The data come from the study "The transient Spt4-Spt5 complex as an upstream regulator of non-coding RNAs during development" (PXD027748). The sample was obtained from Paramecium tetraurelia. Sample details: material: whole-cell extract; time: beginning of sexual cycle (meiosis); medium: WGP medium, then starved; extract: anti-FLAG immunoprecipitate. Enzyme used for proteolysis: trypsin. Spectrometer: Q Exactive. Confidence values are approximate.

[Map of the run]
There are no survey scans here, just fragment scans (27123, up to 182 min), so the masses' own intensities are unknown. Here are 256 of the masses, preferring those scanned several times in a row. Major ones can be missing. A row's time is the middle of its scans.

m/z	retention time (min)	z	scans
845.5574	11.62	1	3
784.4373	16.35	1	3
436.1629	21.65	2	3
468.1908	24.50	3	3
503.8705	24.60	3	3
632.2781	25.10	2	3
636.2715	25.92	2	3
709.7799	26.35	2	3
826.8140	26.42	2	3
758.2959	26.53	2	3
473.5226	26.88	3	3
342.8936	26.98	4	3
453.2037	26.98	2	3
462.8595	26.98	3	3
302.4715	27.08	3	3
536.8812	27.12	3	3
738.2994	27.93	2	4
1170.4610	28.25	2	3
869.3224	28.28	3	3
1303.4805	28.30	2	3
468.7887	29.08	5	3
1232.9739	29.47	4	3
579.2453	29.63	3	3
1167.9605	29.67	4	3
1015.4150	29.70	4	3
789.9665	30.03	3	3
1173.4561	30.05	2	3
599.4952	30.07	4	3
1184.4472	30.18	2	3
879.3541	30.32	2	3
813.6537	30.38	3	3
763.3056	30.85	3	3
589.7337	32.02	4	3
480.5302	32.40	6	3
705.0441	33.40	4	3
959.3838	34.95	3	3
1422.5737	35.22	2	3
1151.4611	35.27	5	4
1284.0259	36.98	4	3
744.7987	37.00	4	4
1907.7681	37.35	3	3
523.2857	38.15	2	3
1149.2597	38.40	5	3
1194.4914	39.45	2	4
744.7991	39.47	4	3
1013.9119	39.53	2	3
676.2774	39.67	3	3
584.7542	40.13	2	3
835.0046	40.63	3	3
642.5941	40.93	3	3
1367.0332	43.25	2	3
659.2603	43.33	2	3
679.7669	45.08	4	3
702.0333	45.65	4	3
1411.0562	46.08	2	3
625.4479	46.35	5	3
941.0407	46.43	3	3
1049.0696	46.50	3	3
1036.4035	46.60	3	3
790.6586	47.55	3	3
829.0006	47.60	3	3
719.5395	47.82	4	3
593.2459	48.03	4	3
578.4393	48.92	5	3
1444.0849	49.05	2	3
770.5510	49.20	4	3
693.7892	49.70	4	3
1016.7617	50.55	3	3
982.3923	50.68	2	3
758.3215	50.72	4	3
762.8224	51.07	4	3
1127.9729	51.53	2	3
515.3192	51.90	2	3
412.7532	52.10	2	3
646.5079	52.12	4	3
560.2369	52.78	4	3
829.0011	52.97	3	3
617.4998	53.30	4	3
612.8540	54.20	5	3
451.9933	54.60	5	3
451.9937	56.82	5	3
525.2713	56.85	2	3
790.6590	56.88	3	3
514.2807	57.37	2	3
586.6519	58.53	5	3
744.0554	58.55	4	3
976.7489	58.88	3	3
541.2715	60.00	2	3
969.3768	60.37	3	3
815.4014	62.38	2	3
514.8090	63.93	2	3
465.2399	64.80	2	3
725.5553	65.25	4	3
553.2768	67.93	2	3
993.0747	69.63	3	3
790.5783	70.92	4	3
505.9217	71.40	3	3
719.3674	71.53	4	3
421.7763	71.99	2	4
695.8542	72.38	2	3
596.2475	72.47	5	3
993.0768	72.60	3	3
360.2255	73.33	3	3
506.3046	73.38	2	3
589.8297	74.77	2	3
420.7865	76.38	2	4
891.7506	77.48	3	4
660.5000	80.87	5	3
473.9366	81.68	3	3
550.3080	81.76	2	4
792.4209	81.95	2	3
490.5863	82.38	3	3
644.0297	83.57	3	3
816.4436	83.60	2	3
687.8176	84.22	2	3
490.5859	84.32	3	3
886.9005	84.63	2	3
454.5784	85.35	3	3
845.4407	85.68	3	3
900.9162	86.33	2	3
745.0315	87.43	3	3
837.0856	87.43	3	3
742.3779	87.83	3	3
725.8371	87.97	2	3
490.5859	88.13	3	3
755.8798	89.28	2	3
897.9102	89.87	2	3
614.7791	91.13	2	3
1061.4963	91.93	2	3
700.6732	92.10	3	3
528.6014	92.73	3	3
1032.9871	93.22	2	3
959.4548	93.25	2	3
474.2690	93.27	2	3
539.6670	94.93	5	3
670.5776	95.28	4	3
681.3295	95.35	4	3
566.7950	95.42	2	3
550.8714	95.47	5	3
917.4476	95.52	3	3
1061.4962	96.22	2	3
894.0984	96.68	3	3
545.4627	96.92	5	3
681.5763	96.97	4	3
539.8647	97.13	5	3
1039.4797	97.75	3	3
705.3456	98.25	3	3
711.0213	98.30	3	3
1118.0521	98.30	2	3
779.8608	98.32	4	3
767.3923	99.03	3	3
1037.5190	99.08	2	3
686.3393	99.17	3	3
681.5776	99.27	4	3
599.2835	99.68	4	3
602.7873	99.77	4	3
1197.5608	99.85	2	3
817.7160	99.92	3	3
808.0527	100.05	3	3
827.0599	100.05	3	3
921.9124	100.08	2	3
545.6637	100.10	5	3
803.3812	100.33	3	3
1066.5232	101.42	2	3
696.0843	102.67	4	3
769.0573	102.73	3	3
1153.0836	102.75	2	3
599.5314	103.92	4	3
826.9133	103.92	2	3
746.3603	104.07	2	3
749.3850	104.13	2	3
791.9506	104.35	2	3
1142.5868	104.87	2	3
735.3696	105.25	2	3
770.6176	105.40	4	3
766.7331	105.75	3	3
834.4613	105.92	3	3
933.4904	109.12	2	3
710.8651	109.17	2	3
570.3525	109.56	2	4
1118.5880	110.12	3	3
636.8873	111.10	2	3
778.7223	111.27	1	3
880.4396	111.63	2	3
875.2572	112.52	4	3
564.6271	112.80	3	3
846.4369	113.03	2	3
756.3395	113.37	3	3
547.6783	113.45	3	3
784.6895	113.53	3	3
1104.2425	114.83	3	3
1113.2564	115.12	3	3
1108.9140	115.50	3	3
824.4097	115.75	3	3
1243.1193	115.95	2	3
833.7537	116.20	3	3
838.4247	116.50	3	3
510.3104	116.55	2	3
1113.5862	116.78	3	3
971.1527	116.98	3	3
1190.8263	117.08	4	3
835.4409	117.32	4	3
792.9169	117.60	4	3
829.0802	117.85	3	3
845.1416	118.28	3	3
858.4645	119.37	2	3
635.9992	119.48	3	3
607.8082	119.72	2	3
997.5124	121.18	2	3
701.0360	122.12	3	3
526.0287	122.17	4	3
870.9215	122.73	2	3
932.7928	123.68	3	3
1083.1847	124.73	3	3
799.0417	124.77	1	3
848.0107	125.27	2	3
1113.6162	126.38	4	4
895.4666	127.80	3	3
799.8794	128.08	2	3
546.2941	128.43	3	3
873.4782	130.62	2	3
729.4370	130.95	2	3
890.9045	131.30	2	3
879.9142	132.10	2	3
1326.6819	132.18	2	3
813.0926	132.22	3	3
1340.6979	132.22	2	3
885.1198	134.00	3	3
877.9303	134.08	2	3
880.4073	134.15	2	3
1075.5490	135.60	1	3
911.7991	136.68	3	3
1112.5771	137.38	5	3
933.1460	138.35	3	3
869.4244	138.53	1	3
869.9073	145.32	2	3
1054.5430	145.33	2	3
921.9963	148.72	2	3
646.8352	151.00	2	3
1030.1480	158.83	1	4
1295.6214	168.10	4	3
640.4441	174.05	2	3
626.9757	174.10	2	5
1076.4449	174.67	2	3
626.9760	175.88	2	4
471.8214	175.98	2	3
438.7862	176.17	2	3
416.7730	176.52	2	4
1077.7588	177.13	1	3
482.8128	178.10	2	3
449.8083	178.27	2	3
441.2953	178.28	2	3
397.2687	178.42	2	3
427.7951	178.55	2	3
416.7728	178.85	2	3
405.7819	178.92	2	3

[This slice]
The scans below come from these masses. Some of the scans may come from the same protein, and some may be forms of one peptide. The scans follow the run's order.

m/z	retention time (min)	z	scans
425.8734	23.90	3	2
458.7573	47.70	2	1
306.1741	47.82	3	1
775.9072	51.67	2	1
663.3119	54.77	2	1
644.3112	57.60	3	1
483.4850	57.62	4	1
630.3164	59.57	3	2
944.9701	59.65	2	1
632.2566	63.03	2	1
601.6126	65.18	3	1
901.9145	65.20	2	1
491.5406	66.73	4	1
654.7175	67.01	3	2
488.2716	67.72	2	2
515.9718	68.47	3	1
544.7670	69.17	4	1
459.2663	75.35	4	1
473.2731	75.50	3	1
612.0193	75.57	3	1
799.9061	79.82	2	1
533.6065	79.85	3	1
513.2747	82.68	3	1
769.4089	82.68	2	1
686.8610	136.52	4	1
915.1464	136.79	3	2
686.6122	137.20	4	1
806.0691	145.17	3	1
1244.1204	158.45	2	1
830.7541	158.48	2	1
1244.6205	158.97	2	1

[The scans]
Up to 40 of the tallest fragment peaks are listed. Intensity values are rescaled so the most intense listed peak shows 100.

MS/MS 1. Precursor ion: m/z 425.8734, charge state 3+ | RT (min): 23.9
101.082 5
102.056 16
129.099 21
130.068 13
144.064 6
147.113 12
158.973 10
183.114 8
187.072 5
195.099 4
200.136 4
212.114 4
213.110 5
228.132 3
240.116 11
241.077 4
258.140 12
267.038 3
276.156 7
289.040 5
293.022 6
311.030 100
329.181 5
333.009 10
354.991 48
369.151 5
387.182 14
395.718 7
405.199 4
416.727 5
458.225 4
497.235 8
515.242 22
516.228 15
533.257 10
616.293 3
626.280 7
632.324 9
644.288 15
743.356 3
Ions assigned:
515.242  b5
102.056  imm E
644.288  b6
516.228  y4-NH3
387.182  y3-H2O
130.068  y2-NH3++
147.113  y1
258.140  y2-H2O
533.257  y4
632.324  y5
497.235  b5-H2O
183.114  b2-NH3
276.156  y2
626.280  b6-H2O
329.181  b3
405.199  y3
458.225  b4
200.136  b2
616.293  a6
743.356  b7
Ranked matches: {"KAEEGEVQEEK": "confident, 99%"}

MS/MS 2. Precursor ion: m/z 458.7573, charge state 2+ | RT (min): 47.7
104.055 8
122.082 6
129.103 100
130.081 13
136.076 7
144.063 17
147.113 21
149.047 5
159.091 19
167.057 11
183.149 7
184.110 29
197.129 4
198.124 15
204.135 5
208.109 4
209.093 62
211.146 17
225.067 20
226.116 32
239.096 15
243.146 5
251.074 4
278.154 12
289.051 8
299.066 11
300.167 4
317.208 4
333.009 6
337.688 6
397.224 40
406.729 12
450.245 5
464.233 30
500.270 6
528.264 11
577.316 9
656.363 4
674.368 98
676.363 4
Ions assigned:
129.103  y1-H2O
674.368  y5
397.224  int PLW
226.116  b2-NH3
464.233  y3
147.113  y1
159.091  imm W
278.154  y2
528.264  int PLWM
577.316  y4
104.055  imm M
337.688  y5++
243.146  b2
450.245  parent-NH3++
Ranked matches: {"NKPLWMK": "confident, 99%"}

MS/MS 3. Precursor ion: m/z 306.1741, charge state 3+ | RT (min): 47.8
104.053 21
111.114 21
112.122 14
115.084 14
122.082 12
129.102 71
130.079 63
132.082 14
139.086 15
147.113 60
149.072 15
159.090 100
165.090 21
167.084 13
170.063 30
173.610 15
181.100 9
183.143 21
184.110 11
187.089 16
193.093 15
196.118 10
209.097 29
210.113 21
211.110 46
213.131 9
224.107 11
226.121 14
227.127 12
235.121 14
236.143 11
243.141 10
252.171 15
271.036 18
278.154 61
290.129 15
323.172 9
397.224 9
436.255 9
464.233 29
The same neutral mass as scan 2, in a different charge state and at about the same time. Shared peaks include that scan's b2, y1, y2 and y3.
Ions assigned:
159.090  imm W
129.102  y1-H2O
278.154  y2
147.113  y1
464.233  y3
104.053  imm M
226.121  b2-NH3
224.107  y3-NH3++
243.141  b2
397.224  int PLW
323.172  b3-NH3
436.255  b4-NH3
Ranked matches: {"NKPLWMK": "fairly confident, 90%"}

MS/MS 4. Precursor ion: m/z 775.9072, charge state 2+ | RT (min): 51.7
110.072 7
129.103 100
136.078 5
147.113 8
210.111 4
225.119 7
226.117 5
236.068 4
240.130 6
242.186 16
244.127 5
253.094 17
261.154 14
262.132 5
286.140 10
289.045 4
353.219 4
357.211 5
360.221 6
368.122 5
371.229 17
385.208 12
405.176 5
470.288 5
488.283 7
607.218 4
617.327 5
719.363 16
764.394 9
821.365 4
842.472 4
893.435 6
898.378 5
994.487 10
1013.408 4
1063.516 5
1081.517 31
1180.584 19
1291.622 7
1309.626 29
Ions assigned:
129.103  y1-H2O
1081.517  y9
1309.626  y11
1180.584  y10
371.229  b3
719.363  y12++
242.186  b2
261.154  y2
385.208  b7-H2O++
994.487  y8
764.394  y6
147.113  y1
1291.622  y11-H2O
488.283  y4
360.221  y3
893.435  y7
617.327  y5
357.211  int KEV
405.176  int FEQ
244.127  y2-NH3
353.219  b3-H2O
Ranked matches: {"IKEVSTEFEQVNK": "confident, 99%"}

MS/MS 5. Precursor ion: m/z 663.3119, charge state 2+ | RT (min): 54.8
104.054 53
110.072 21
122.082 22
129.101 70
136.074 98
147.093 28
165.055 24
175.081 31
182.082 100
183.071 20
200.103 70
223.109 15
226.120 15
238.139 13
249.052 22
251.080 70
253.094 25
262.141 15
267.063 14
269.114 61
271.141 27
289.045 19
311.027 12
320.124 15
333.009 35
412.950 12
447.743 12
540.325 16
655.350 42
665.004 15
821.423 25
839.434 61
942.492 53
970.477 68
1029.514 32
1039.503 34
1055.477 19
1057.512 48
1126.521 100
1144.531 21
Ions assigned:
182.082  y1
1126.521  y10
136.074  imm Y
200.103  b2
970.477  b9
269.114  y2
839.434  b8
104.054  imm M
1057.512  b10
655.350  b6
1039.503  b10-H2O
1029.514  a10
271.141  b3
821.423  b8-H2O
1144.531  b11
1055.477  y9
540.325  b5
Ranked matches: {"AQALRDPSMSSY": "confident, 99%"}

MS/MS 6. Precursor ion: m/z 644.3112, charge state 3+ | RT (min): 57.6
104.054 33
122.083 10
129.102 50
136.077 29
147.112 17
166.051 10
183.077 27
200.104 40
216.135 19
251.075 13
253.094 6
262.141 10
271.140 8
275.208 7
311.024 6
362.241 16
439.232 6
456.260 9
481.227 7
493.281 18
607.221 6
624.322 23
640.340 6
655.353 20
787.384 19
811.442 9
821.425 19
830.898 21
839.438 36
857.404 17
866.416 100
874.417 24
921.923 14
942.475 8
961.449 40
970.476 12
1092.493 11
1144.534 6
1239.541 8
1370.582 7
Compared with scan 5, the neutral mass is about 605.30 Da heavier. The peaks in common include scan 5's b2, b3, b6, b8, b9 and b11. Moved by the same mass: that scan's y1 to 787.384 (y6 here), y2 to 874.417 (y7 here).
Ions assigned:
866.416  y15++
129.102  y1-H2O
961.449  y8
200.104  b2
839.438  b8
104.054  imm M
136.077  imm Y
183.077  b2-NH3
874.417  y7
624.322  y5
830.898  y14++
655.353  b6
787.384  y6
216.135  int SK
821.425  b8-H2O
493.281  y4
147.112  y1
362.241  y3
921.923  y16-NH3++
970.476  b9
1092.493  y9
456.260  int ALRD
811.442  a8
271.140  b3
275.208  y2
481.227  y8++
1144.534  b11
Ranked matches: {"AQALRDPSMSSYMMSKK": "confident, 99%"}

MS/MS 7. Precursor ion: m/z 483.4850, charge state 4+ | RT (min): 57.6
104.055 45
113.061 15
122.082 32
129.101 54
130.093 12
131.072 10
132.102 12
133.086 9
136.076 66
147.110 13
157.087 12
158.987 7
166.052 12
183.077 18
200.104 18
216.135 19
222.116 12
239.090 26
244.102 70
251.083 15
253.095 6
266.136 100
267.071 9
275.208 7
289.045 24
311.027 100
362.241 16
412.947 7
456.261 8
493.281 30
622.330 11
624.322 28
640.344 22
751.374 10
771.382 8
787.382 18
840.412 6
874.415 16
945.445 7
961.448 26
The same neutral mass as scan 6, at another charge and at about the same time. Recurring here: that scan's b2, y2, y3, y4, y5, y6, y7 and y8.
Ions assigned:
136.076  imm Y
129.101  y1-H2O
104.055  imm M
493.281  y4
624.322  y5
961.448  y8
200.104  b2
183.077  b2-NH3
787.382  y6
362.241  y3
874.415  y7
275.208  y2
Ranked matches: {"AQALRDPSMSSYMMSKK": "confident, 99%"}

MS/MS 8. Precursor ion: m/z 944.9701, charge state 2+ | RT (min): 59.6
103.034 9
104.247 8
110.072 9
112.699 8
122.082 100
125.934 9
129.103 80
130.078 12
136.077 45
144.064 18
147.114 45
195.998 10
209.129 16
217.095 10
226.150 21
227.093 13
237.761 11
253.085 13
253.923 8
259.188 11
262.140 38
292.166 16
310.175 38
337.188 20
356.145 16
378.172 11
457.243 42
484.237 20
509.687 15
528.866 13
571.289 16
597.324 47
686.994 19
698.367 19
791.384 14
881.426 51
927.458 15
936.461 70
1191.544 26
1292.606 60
Ions assigned:
129.103  y1-H2O
936.461  parent-NH3++
1292.606  y10
597.324  b5
136.077  imm Y
147.114  y1
457.243  y3
310.175  y2
1191.544  y9
484.237  b4
337.188  b3-H2O
698.367  b6
356.145  int PEE
209.129  b2-NH3
292.166  y2-H2O
571.289  y4
Ranked matches: {"KPEEITKEEYANFYK": "confident, 99%"}

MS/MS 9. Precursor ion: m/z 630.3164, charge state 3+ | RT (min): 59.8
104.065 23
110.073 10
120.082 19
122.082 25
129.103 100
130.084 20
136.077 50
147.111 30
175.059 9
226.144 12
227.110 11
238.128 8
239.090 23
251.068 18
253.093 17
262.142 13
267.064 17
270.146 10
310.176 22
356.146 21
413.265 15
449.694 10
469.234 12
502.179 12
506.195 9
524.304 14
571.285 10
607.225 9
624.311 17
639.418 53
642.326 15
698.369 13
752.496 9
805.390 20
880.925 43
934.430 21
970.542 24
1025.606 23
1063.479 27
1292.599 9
The same neutral mass as scan 8, in a different charge state and at about the same time. Shared peaks include scan 8's b6, y1, y2, y4 and y10.
Ions assigned:
129.103  y1-H2O
136.077  imm Y
880.925  y14++
147.111  y1
1063.479  y8
310.176  y2
934.430  y7
356.146  int PEE
130.084  y1-NH3
805.390  y6
120.082  imm F
624.311  b10++
642.326  y5
698.369  b6
571.285  y4
1292.599  y10
Ranked matches: {"KPEEITKEEYANFYK": "confident, 99%"}

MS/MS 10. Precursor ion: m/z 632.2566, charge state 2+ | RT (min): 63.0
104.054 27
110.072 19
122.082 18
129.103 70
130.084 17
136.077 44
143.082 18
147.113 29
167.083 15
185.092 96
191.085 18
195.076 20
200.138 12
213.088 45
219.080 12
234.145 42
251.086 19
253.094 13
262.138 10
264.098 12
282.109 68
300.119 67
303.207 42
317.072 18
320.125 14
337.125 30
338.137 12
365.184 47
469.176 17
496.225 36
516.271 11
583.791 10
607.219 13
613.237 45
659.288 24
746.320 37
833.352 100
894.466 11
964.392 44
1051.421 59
Ions assigned:
833.352  y7
185.092  a2
129.103  y1-H2O
282.109  b3-H2O
300.119  b3
1051.421  y9
365.184  y3
213.088  b2
964.392  y8
136.077  imm Y
234.145  y2
746.320  y6
496.225  y4
147.113  y1
104.054  imm M
659.288  y5
195.076  b2-H2O
191.085  int SM-CO
469.176  int MSSY
320.125  int SSY-H2O
338.137  int SSY
219.080  int SM
Ranked matches: {"DPSMSSYMMSK": "confident, 99%"}

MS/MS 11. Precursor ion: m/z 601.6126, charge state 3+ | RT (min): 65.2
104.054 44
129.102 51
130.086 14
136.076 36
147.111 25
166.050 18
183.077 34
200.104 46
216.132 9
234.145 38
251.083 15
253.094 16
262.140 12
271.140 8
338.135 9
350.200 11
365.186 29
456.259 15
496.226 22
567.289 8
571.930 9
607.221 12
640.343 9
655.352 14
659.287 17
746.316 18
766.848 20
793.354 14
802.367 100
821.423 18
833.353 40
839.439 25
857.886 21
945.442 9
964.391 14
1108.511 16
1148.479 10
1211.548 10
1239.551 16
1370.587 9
Relative to scan 7, this peptide measures about 128.09 Da lighter. The peaks in common include scan 7's b2. Moved by the same mass: that scan's y2 to 147.111 (y1 here), y3 to 234.145 (y2 here), y4 to 365.186 (y3 here), y5 to 496.226 (y4 here), y6 to 659.287 (y5 here).
Ions assigned:
802.367  y14++
129.102  y1-H2O
200.104  b2
104.054  imm M
833.353  y7
234.145  y2
136.076  imm Y
183.077  b2-NH3
365.186  y3
147.111  y1
839.439  b8
496.226  y4
857.886  y15-NH3++
766.848  y13++
746.316  y6
821.423  b8-H2O
659.287  y5
456.259  int ALRD
793.354  y14-H2O++
655.352  b6
130.086  y1-NH3
964.391  y8
1148.479  y10
216.132  y2-H2O
338.135  int SSY
271.140  b3
Ranked matches: {"AQALRDPSMSSYMMSK": "confident, 99%"}

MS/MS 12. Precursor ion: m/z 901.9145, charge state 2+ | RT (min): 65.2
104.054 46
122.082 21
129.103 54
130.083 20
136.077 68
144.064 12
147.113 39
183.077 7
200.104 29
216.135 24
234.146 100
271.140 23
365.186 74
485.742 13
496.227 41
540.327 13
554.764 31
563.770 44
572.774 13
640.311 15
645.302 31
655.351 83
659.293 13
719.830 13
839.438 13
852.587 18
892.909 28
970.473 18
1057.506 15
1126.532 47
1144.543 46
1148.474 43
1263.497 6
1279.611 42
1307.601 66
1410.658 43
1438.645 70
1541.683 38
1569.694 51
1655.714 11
The same neutral mass as scan 11, at another charge and at about the same time. Shared peaks include that scan's b6, b8, y1, y2, y3, y4, y5 and y10.
Ions assigned:
234.146  y2
655.351  b6
365.186  y3
1438.645  b13
136.077  imm Y
1307.601  b12
129.103  y1-H2O
1569.694  b14
1126.532  b11-H2O
1144.543  b11
104.054  imm M
563.770  b11-H2O++
1148.474  y10
1410.658  a13
1279.611  a12
496.227  y4
147.113  y1
1541.683  a14
645.302  b12-H2O++
200.104  b2
892.909  parent-H2O++
216.135  y2-H2O
271.140  b3
970.473  b9
1057.506  b10
485.742  b9++
839.438  b8
659.293  y5
572.774  b11++
540.327  b5
719.830  b13++
183.077  b2-NH3
1263.497  y11
Ranked matches: {"AQALRDPSMSSYMMSK": "confident, 99%"}

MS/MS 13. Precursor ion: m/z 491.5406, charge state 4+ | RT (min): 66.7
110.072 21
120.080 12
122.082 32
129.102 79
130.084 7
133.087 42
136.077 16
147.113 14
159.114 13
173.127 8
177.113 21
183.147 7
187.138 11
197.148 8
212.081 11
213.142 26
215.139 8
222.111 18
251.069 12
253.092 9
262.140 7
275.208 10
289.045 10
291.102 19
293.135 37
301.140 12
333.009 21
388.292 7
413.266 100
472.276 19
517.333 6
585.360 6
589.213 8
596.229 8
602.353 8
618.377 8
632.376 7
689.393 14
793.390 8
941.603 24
Ions assigned:
129.102  y1-H2O
941.603  y8
110.072  imm H
472.276  b4
689.393  y12++
147.113  y1
275.208  y2
618.377  y5
632.376  y11++
388.292  y3
130.084  y1-NH3
517.333  y4
585.360  b5
Ranked matches: {"KTLEINANHPILTELKK via the M+1 peak": "confident, 99%"}

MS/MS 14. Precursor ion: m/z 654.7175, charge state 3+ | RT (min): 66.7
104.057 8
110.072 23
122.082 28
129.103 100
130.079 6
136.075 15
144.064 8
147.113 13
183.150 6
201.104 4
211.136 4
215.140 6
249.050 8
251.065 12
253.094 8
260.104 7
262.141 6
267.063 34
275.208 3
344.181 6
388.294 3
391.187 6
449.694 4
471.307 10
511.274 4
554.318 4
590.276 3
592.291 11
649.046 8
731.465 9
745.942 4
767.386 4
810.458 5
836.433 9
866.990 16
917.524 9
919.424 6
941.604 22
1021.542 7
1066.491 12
Ions assigned:
129.103  y1-H2O
110.072  imm H
941.604  y8
866.990  y15++
147.113  y1
471.307  y8++
917.524  y16++
731.465  y6
649.046  parent-NH3+++
1021.542  b9
344.181  int TLE
810.458  y14++
745.942  y13++
554.318  int PILTE
511.274  b9++
388.294  y3
275.208  y2
Ranked matches: {"KTLEINANHPILTELKK": "confident, 99%"}

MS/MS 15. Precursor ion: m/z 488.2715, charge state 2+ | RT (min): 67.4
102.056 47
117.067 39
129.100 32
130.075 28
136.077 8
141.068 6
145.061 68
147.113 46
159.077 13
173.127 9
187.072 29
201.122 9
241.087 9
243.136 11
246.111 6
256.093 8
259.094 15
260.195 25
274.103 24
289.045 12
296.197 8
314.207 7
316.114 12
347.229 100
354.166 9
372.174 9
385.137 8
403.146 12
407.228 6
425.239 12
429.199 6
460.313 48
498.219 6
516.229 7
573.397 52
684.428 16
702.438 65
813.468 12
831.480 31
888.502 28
Ions assigned:
347.229  y3
145.061  b2
702.438  y6
573.397  y5
460.313  y4
102.056  imm E
147.113  y1
117.067  a2
831.480  y7
187.072  int GE
888.502  y8
260.195  y2
274.103  b3
684.428  y6-H2O
259.094  int EE
159.077  int GE-CO
403.146  b4
316.114  int GEE
813.468  y7-H2O
243.136  int EL
173.127  int IS-CO
354.166  int EEL-H2O
372.174  int EEL
201.122  int IS
385.137  b4-H2O
296.197  int LIS-H2O
256.093  b3-H2O
516.229  b5
314.207  int LIS
246.111  a3
498.219  b5-H2O
429.199  int GEEL
Ranked matches: {"SGEELISLK": "confident, 99%"}

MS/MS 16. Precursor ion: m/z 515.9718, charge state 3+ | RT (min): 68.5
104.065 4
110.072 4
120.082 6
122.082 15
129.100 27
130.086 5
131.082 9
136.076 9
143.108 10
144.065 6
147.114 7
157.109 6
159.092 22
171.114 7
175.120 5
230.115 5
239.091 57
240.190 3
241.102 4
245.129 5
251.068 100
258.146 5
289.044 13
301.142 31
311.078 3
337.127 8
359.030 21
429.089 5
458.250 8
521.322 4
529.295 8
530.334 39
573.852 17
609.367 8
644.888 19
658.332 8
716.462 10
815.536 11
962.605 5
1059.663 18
Ions assigned:
530.334  y9++
644.888  y12++
1059.663  y9
573.852  y10++
815.536  y7
716.462  y6
131.082  a2
609.367  y11++
147.114  y1
120.082  imm F
230.115  int AAS
130.086  y1-NH3
962.605  y8
258.146  b3
521.322  y9-H2O++
Ranked matches: {"ASVAASPFVEALKKK": "confident, 99%"}

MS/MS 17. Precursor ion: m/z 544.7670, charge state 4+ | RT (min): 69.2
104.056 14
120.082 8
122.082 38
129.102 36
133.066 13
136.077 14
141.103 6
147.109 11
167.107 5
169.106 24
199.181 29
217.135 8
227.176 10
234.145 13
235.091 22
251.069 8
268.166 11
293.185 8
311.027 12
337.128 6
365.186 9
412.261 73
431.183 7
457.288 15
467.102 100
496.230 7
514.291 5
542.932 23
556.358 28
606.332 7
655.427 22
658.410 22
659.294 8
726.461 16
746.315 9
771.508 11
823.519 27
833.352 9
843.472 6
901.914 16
Ions assigned:
129.102  y1-H2O
901.914  y16++
136.077  imm Y
234.145  y2
365.186  y3
746.315  y6
833.352  y7
217.135  a2
659.294  y5
606.332  b11++
496.230  y4
514.291  b9++
Ranked matches: {"IMKAQALRDPSMSSYMMSK via the M+1 peak": "fairly confident, 90%"}

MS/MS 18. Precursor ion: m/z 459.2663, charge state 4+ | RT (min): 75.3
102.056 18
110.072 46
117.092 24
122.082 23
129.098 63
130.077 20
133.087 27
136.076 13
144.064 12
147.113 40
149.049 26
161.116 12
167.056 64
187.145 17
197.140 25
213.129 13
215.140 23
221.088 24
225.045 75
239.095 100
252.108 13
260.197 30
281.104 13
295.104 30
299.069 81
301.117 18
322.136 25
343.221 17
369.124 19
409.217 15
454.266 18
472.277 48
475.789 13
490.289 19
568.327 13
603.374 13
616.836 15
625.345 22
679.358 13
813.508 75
Compared with scan 14, this peptide measures about 128.09 Da lighter. Recurring here: that scan's y1. Moved by the same mass: scan 14's y3 to 260.197 (y2 here), y6 to 603.374 (y5 here), y8 to 813.508 (y7 here).
Ions assigned:
813.508  y7
472.277  b4
110.072  imm H
147.113  y1
260.197  y2
625.345  y11++
490.289  y4
454.266  b4-H2O
102.056  imm E
616.836  y11-NH3++
568.327  y10++
475.789  y8++
603.374  y5
Ranked matches: {"KTLEINANHPILTELK": "confident, 99%"}

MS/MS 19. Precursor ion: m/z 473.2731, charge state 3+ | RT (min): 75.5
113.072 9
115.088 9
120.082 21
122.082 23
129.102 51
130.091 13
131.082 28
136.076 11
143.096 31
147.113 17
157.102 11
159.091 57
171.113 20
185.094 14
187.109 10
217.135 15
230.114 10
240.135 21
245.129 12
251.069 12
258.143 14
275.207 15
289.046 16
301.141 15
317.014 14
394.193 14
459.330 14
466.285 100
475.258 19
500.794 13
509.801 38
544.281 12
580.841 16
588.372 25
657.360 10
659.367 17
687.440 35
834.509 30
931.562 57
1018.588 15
Compared with scan 16, the neutral mass is about 128.10 Da lighter. Recurring here: that scan's b3 and y1. Moved by the same mass, divided by the ion's charge: that scan's y6 to 588.372 (y5 here), y7 to 687.440 (y6 here), y8 to 834.509 (y7 here), y9 to 931.562 (y8 here), y9++ to 466.285 (y8++ here).
Ions assigned:
466.285  y8++
931.562  y8
129.102  y1-H2O
509.801  y9++
687.440  y6
834.509  y7
131.082  a2
588.372  y5
240.135  b3-H2O
120.082  imm F
171.113  int VA
147.113  y1
580.841  y11++
1018.588  y9
217.135  int PF-CO
275.207  y2
185.094  int SP
258.143  b3
459.330  y4
500.794  y9-H2O++
245.129  int PF
544.281  int PFVEA
230.114  int AAS
657.360  int PFVEAL
187.109  int SV
Ranked matches: {"ASVAASPFVEALKK": "confident, 99%"}

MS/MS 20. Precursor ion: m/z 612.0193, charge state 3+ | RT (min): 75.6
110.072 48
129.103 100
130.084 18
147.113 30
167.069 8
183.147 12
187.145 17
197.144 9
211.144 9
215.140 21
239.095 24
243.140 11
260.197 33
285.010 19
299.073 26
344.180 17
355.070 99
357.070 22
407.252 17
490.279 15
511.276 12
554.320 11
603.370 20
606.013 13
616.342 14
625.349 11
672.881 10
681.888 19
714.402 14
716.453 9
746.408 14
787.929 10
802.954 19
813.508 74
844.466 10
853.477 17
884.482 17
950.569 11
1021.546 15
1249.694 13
The same neutral mass as scan 18, at another charge and at about the same time. Recurring here: scan 18's y1, y2, y4, y5, y7 and y11++.
Ions assigned:
129.103  y1-H2O
813.508  y7
110.072  imm H
260.197  y2
147.113  y1
215.140  int TL
603.370  y5
802.954  y14++
681.888  y12++
130.084  y1-NH3
344.180  int TLE
884.482  b8
407.252  y7++
853.477  y15++
187.145  int TL-CO
490.279  y4
1021.546  b9
746.408  y13++
616.342  b11++
714.402  b13-H2O++
606.013  parent-H2O+++
1249.694  y11
183.147  int PI-CO
511.276  b9++
625.349  y11++
950.569  y8
554.320  int PILTE
844.466  b15++
787.929  b14++
672.881  b12++
716.453  y6
211.144  int PI
Ranked matches: {"KTLEINANHPILTELK": "confident, 99%"}

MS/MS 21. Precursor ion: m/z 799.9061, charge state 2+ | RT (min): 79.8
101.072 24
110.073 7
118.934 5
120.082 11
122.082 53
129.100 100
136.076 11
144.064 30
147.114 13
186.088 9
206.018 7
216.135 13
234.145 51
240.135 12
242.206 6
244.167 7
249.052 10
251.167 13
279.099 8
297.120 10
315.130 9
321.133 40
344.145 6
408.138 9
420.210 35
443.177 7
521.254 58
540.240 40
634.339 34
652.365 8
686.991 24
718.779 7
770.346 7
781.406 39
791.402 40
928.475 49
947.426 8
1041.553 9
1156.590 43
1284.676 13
Ions assigned:
129.100  y1-H2O
521.254  y5
234.145  y2
928.475  y8
1156.590  y10
540.240  b5-H2O
791.402  parent-NH3++
781.406  y7
420.210  y4
634.339  y6
101.072  imm Q
216.135  y2-H2O
147.114  y1
1284.676  y11
120.082  imm F
297.120  b3-H2O
1041.553  y9
186.088  int GQ
315.130  b3
Ranked matches: {"EGQKDIFFITGESK": "confident, 99%"}

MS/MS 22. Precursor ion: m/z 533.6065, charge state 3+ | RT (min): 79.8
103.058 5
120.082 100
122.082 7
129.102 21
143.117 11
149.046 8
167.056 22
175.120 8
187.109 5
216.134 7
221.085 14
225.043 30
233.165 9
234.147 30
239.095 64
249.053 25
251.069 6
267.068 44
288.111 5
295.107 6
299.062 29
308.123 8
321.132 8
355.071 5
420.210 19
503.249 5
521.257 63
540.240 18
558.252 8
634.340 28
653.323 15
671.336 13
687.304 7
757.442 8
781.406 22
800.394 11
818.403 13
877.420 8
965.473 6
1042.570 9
Same neutral mass as scan 21, in a different charge state and at about the same time. The peaks in common include that scan's y2, y4, y5, y6 and y7.
Ions assigned:
120.082  imm F
521.257  y5
234.147  y2
634.340  y6
781.406  y7
129.102  y1-H2O
420.210  y4
540.240  b5-H2O
653.323  b6-H2O
818.403  b7
671.336  b6
800.394  b7-H2O
558.252  b5
216.134  y2-H2O
965.473  b8
503.249  y5-H2O
Ranked matches: {"EGQKDIFFITGESK": "confident, 99%"}

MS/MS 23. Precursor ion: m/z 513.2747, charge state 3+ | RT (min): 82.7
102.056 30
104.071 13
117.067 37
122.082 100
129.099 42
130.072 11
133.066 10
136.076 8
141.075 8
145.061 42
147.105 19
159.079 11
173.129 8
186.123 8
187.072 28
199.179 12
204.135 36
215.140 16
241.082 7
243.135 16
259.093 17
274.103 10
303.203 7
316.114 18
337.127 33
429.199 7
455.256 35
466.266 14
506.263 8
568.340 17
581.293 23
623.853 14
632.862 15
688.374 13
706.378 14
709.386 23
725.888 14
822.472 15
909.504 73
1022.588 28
Against scan 15, the neutral mass is about 562.27 Da heavier. Shared peaks include that scan's b2 and b3. Moved by the same mass: that scan's y1 to 709.386 (y6 here), y2 to 822.472 (y7 here), y3 to 909.504 (y8 here), y4 to 1022.588 (y9 here).
Ions assigned:
909.504  y8
145.061  b2
117.067  a2
204.135  y2
455.256  y8++
102.056  imm E
187.072  int GE
1022.588  y9
709.386  y6
581.293  y5
316.114  int GEE
259.093  int EE
568.340  y10++
215.140  int EL-CO
243.135  int EL
822.472  y7
632.862  y11++
725.888  y13++
466.266  y4
623.853  y11-H2O++
688.374  y12-H2O++
274.103  b3
506.263  int KDYV
136.076  imm Y
186.123  y2-H2O
303.203  y3
429.199  int GEEL
241.082  int EE-H2O
Ranked matches: {"SGEELISLKDYVGK": "confident, 99%"}

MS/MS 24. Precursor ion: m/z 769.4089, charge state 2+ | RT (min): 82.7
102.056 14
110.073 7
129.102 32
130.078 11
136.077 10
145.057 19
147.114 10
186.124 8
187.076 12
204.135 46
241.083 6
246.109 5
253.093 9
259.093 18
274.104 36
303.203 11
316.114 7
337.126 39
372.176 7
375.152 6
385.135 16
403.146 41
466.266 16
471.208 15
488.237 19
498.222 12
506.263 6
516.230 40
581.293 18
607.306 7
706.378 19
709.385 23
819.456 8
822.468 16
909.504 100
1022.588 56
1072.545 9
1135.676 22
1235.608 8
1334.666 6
The same neutral mass as scan 23, in a different charge state and at about the same time. Shared peaks include scan 23's y2, y3, y4, y5, y6, y7, y8 and y9.
Ions assigned:
909.504  y8
1022.588  y9
204.135  y2
403.146  b4
516.230  b5
274.104  b3
129.102  y1-H2O
709.385  y6
1135.676  y10
488.237  a5
581.293  y5
259.093  int EE
466.266  y4
822.468  y7
385.135  b4-H2O
102.056  imm E
498.222  b5-H2O
303.203  y3
147.114  y1
136.077  imm Y
1072.545  b10
186.124  y2-H2O
1235.608  b11
316.114  int GEE
372.176  int EEL
506.263  int KDYV
241.083  int EE-H2O
375.152  a4
1334.666  b12
246.109  a3
Ranked matches: {"SGEELISLKDYVGK": "confident, 99%"}

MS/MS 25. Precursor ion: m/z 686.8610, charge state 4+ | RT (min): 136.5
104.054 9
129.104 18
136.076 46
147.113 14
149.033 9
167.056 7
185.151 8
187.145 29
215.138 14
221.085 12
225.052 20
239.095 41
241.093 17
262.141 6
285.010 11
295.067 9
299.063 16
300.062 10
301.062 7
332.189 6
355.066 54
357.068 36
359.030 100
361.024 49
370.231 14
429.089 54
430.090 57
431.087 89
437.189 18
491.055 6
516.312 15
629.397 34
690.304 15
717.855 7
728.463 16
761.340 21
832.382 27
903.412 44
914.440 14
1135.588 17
Ions assigned:
136.076  imm Y
629.397  y5
129.104  b2++
1135.588  y9
728.463  y6
516.312  y4
147.113  y1
104.054  imm M
Ranked matches: {"KKDYEVLYMIDPIDEYVIQQLK via the M+1 peak": "leaning, 80%", "KKDYEVIYMIDPIDEYVIQQLK via the M+1 peak": "doubtful, 10%"}

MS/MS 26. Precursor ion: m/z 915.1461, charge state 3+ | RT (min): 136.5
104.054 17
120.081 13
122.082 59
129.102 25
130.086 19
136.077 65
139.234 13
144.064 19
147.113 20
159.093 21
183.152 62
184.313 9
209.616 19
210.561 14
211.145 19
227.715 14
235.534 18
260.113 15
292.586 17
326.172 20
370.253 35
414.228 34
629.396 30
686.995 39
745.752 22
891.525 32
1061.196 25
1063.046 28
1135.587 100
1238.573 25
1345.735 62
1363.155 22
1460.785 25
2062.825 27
Ions assigned:
1135.587  y9
136.077  imm Y
1345.735  y11
891.525  y7
629.396  y5
129.102  b2++
147.113  y1
326.172  int IDP
211.145  int PI
130.086  y1-NH3
104.054  imm M
Ranked matches: {"KKDYEVLYMIDPIDEYVIQQLK": "tentative, 45%", "KKDYEVIYMIDPIDEYVIQQLK": "tentative, 45%"}

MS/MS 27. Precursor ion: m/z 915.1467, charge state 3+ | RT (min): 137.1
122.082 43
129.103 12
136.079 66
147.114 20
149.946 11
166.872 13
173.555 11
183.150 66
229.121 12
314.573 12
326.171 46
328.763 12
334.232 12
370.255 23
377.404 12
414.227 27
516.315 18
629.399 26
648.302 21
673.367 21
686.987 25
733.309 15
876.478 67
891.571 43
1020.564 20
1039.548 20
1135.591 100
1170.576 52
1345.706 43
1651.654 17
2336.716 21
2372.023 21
Ions assigned:
1135.591  y9
876.478  b7
1170.576  b9
326.171  int IDP
629.399  y5
673.367  y11++
1020.564  y8
147.114  y1
1039.548  b8
516.315  y4
129.103  b2++
Ranked matches: {"KKDYEVLYMIDPIDEYVIQQLK": "tentative, 45%", "KKDYEVIYMIDPIDEYVIQQLK": "tentative, 45%"}

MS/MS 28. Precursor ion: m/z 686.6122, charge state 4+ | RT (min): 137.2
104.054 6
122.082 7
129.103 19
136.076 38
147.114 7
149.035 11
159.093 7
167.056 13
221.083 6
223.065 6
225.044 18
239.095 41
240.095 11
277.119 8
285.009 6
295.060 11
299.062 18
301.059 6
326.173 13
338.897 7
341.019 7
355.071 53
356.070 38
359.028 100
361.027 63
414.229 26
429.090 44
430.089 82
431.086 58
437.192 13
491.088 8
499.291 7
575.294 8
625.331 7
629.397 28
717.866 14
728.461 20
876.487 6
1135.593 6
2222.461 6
Ions assigned:
136.076  imm Y
629.397  y5
728.461  y6
129.103  b2++
575.294  b14+++
499.291  y4-NH3
147.114  y1
104.054  imm M
1135.593  y9
876.487  b7
Ranked matches: {"KKDYEVLYMIDPIDEYVIQQLK": "tentative, 45%", "KKDYEVIYMIDPIDEYVIQQLK": "tentative, 45%"}

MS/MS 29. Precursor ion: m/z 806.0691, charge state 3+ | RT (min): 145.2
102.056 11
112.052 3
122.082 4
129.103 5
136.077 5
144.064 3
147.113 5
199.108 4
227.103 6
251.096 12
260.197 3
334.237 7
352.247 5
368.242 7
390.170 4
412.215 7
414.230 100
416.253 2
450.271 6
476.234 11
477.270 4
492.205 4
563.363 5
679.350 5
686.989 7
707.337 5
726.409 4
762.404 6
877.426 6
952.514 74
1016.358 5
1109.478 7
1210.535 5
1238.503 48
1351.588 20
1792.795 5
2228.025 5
Ions assigned:
952.514  y8
1238.503  b10
1351.588  b11
102.056  imm E
1109.478  b9
450.271  y4
227.103  int PE
762.404  b6
877.426  b7
707.337  int PEYLGF
147.113  y1
129.103  y1-H2O
563.363  y5
136.077  imm Y
390.170  int PEY
726.409  y6
199.108  int PE-CO
Ranked matches: {"RVFIMDDCEELIPEYLGFVK": "confident, 99%"}

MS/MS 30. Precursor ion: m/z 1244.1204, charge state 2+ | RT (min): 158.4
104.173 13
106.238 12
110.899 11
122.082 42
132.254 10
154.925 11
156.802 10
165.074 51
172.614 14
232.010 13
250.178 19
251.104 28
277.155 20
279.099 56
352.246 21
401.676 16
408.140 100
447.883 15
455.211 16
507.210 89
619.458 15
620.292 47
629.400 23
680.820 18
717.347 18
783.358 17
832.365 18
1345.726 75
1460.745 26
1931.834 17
Ions assigned:
408.140  b3
507.210  b4
1345.726  y11
279.099  b2
620.292  b5
251.104  a2
629.400  y5
277.155  int LY
717.347  int PIDEYV
783.358  b6
455.211  int PIDE
Ranked matches: {"DYEVLYMIDPIDEYVIQQLK": "tentative, 45%", "DYEVIYMIDPIDEYVIQQLK": "tentative, 45%"}

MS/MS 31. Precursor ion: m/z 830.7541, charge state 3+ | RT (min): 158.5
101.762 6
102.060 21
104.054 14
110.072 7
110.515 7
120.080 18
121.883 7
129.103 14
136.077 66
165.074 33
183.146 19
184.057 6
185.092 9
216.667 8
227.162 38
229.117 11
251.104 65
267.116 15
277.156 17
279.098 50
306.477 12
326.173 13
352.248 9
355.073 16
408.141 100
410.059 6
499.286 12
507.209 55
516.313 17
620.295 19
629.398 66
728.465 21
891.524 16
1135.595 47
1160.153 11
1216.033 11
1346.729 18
Ions assigned:
408.141  b3
136.077  imm Y
629.398  y5
251.104  a2
507.209  b4
279.098  b2
1135.595  y9
728.465  y6
620.295  b5
516.313  y4
277.156  int LY
891.524  y7
104.054  imm M
129.103  y1-H2O
326.173  int IDP
499.286  y4-NH3
229.117  int EV
Ranked matches: {"DYEVLYMIDPIDEYVIQQLK via the M+3 peak": "leaning, 80%", "DYEVIYMIDPIDEYVIQQLK via the M+3 peak": "doubtful, 10%"}

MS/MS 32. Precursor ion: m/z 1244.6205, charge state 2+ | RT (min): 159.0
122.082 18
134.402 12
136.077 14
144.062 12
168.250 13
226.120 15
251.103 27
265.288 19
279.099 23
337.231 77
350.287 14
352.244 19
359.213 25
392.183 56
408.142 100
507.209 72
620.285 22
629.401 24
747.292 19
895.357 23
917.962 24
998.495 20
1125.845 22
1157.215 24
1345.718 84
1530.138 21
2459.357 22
Ions assigned:
408.142  b3
1345.718  y11
507.209  b4
392.183  int YEV
251.103  a2
629.401  y5
279.099  b2
620.285  b5
136.077  imm Y
Ranked matches: {"DYEVLYMIDPIDEYVIQQLK via the M+1 peak": "leaning, 80%", "DYEVIYMIDPIDEYVIQQLK via the M+1 peak": "doubtful, 10%"}

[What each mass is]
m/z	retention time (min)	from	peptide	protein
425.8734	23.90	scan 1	KAEEGEVQEEK	Histidine kinase/HSP90-like ATPase domain-containing protein (A0BE04)
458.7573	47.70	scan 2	NKPLWMK	Histidine kinase/HSP90-like ATPase domain-containing protein (A0BE04)
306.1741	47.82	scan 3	NKPLWMK	Histidine kinase/HSP90-like ATPase domain-containing protein (A0BE04)
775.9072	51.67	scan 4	IKEVSTEFEQVNK	Histidine kinase/HSP90-like ATPase domain-containing protein (A0BE04)
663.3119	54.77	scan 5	AQALRDPSMSSY	Histidine kinase/HSP90-like ATPase domain-containing protein (A0BE04)
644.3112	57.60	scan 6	AQALRDPSMSSYMMSKK	Histidine kinase/HSP90-like ATPase domain-containing protein (A0BE04)
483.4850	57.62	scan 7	AQALRDPSMSSYMMSKK	Histidine kinase/HSP90-like ATPase domain-containing protein (A0BE04)
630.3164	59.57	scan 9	KPEEITKEEYANFYK	Histidine kinase/HSP90-like ATPase domain-containing protein (A0BE04)
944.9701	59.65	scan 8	KPEEITKEEYANFYK	Histidine kinase/HSP90-like ATPase domain-containing protein (A0BE04)
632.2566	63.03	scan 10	DPSMSSYMMSK	Histidine kinase/HSP90-like ATPase domain-containing protein (A0BE04)
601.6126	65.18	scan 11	AQALRDPSMSSYMMSK	Histidine kinase/HSP90-like ATPase domain-containing protein (A0BE04)
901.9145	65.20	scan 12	AQALRDPSMSSYMMSK	Histidine kinase/HSP90-like ATPase domain-containing protein (A0BE04)
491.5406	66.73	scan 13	KTLEINANHPILTELKK via the M+1 peak	Histidine kinase/HSP90-like ATPase domain-containing protein (A0BE04)
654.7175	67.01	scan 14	KTLEINANHPILTELKK	Histidine kinase/HSP90-like ATPase domain-containing protein (A0BE04)
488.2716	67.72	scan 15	SGEELISLK	Histidine kinase/HSP90-like ATPase domain-containing protein (A0BE04)
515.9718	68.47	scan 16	ASVAASPFVEALKKK	Histidine kinase/HSP90-like ATPase domain-containing protein (A0BE04)
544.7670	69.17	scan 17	IMKAQALRDPSMSSYMMSK via the M+1 peak	Histidine kinase/HSP90-like ATPase domain-containing protein (A0BE04)
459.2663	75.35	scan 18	KTLEINANHPILTELK	Histidine kinase/HSP90-like ATPase domain-containing protein (A0BE04)
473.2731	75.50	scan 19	ASVAASPFVEALKK	Histidine kinase/HSP90-like ATPase domain-containing protein (A0BE04)
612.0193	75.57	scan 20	KTLEINANHPILTELK	Histidine kinase/HSP90-like ATPase domain-containing protein (A0BE04)
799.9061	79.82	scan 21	EGQKDIFFITGESK	Histidine kinase/HSP90-like ATPase domain-containing protein (A0BE04)
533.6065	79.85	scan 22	EGQKDIFFITGESK	Histidine kinase/HSP90-like ATPase domain-containing protein (A0BE04)
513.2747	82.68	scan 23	SGEELISLKDYVGK	Histidine kinase/HSP90-like ATPase domain-containing protein (A0BE04)
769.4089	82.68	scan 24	SGEELISLKDYVGK	Histidine kinase/HSP90-like ATPase domain-containing protein (A0BE04)
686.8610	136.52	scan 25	KKDYEVLYMIDPIDEYVIQQLK via the M+1 peak (I or L uncertain)	Histidine kinase/HSP90-like ATPase domain-containing protein (A0BE04)
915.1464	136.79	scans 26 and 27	KKDYEVLYMIDPIDEYVIQQLK (I or L uncertain)	Histidine kinase/HSP90-like ATPase domain-containing protein (A0BE04)
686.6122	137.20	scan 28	KKDYEVLYMIDPIDEYVIQQLK (I or L uncertain)	Histidine kinase/HSP90-like ATPase domain-containing protein (A0BE04)
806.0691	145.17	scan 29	RVFIMDDCEELIPEYLGFVK	Histidine kinase/HSP90-like ATPase domain-containing protein (A0BE04)
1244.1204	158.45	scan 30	DYEVLYMIDPIDEYVIQQLK (I or L uncertain)	Histidine kinase/HSP90-like ATPase domain-containing protein (A0BE04)
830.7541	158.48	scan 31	DYEVLYMIDPIDEYVIQQLK via the M+3 peak (I or L uncertain)	Histidine kinase/HSP90-like ATPase domain-containing protein (A0BE04)
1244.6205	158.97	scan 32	DYEVLYMIDPIDEYVIQQLK via the M+1 peak (I or L uncertain)	Histidine kinase/HSP90-like ATPase domain-containing protein (A0BE04)

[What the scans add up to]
- Scans 1, 2, 3, 4, 5, 6, 7, 8, 9, 10, 11, 12, 13, 14, 15, 16, 17, 18, 19, 20, 21, 22, 23, 24, 25, 26, 27, 28, 29, 30, 31 and 32: 19 peptides of Histidine kinase/HSP90-like ATPase domain-containing protein (GSPATT00027802001, A0BE04). These scans cover residues 236-246, 256-290, 343-362, 446-459, 462-510 and 589-624 of its 708 residues.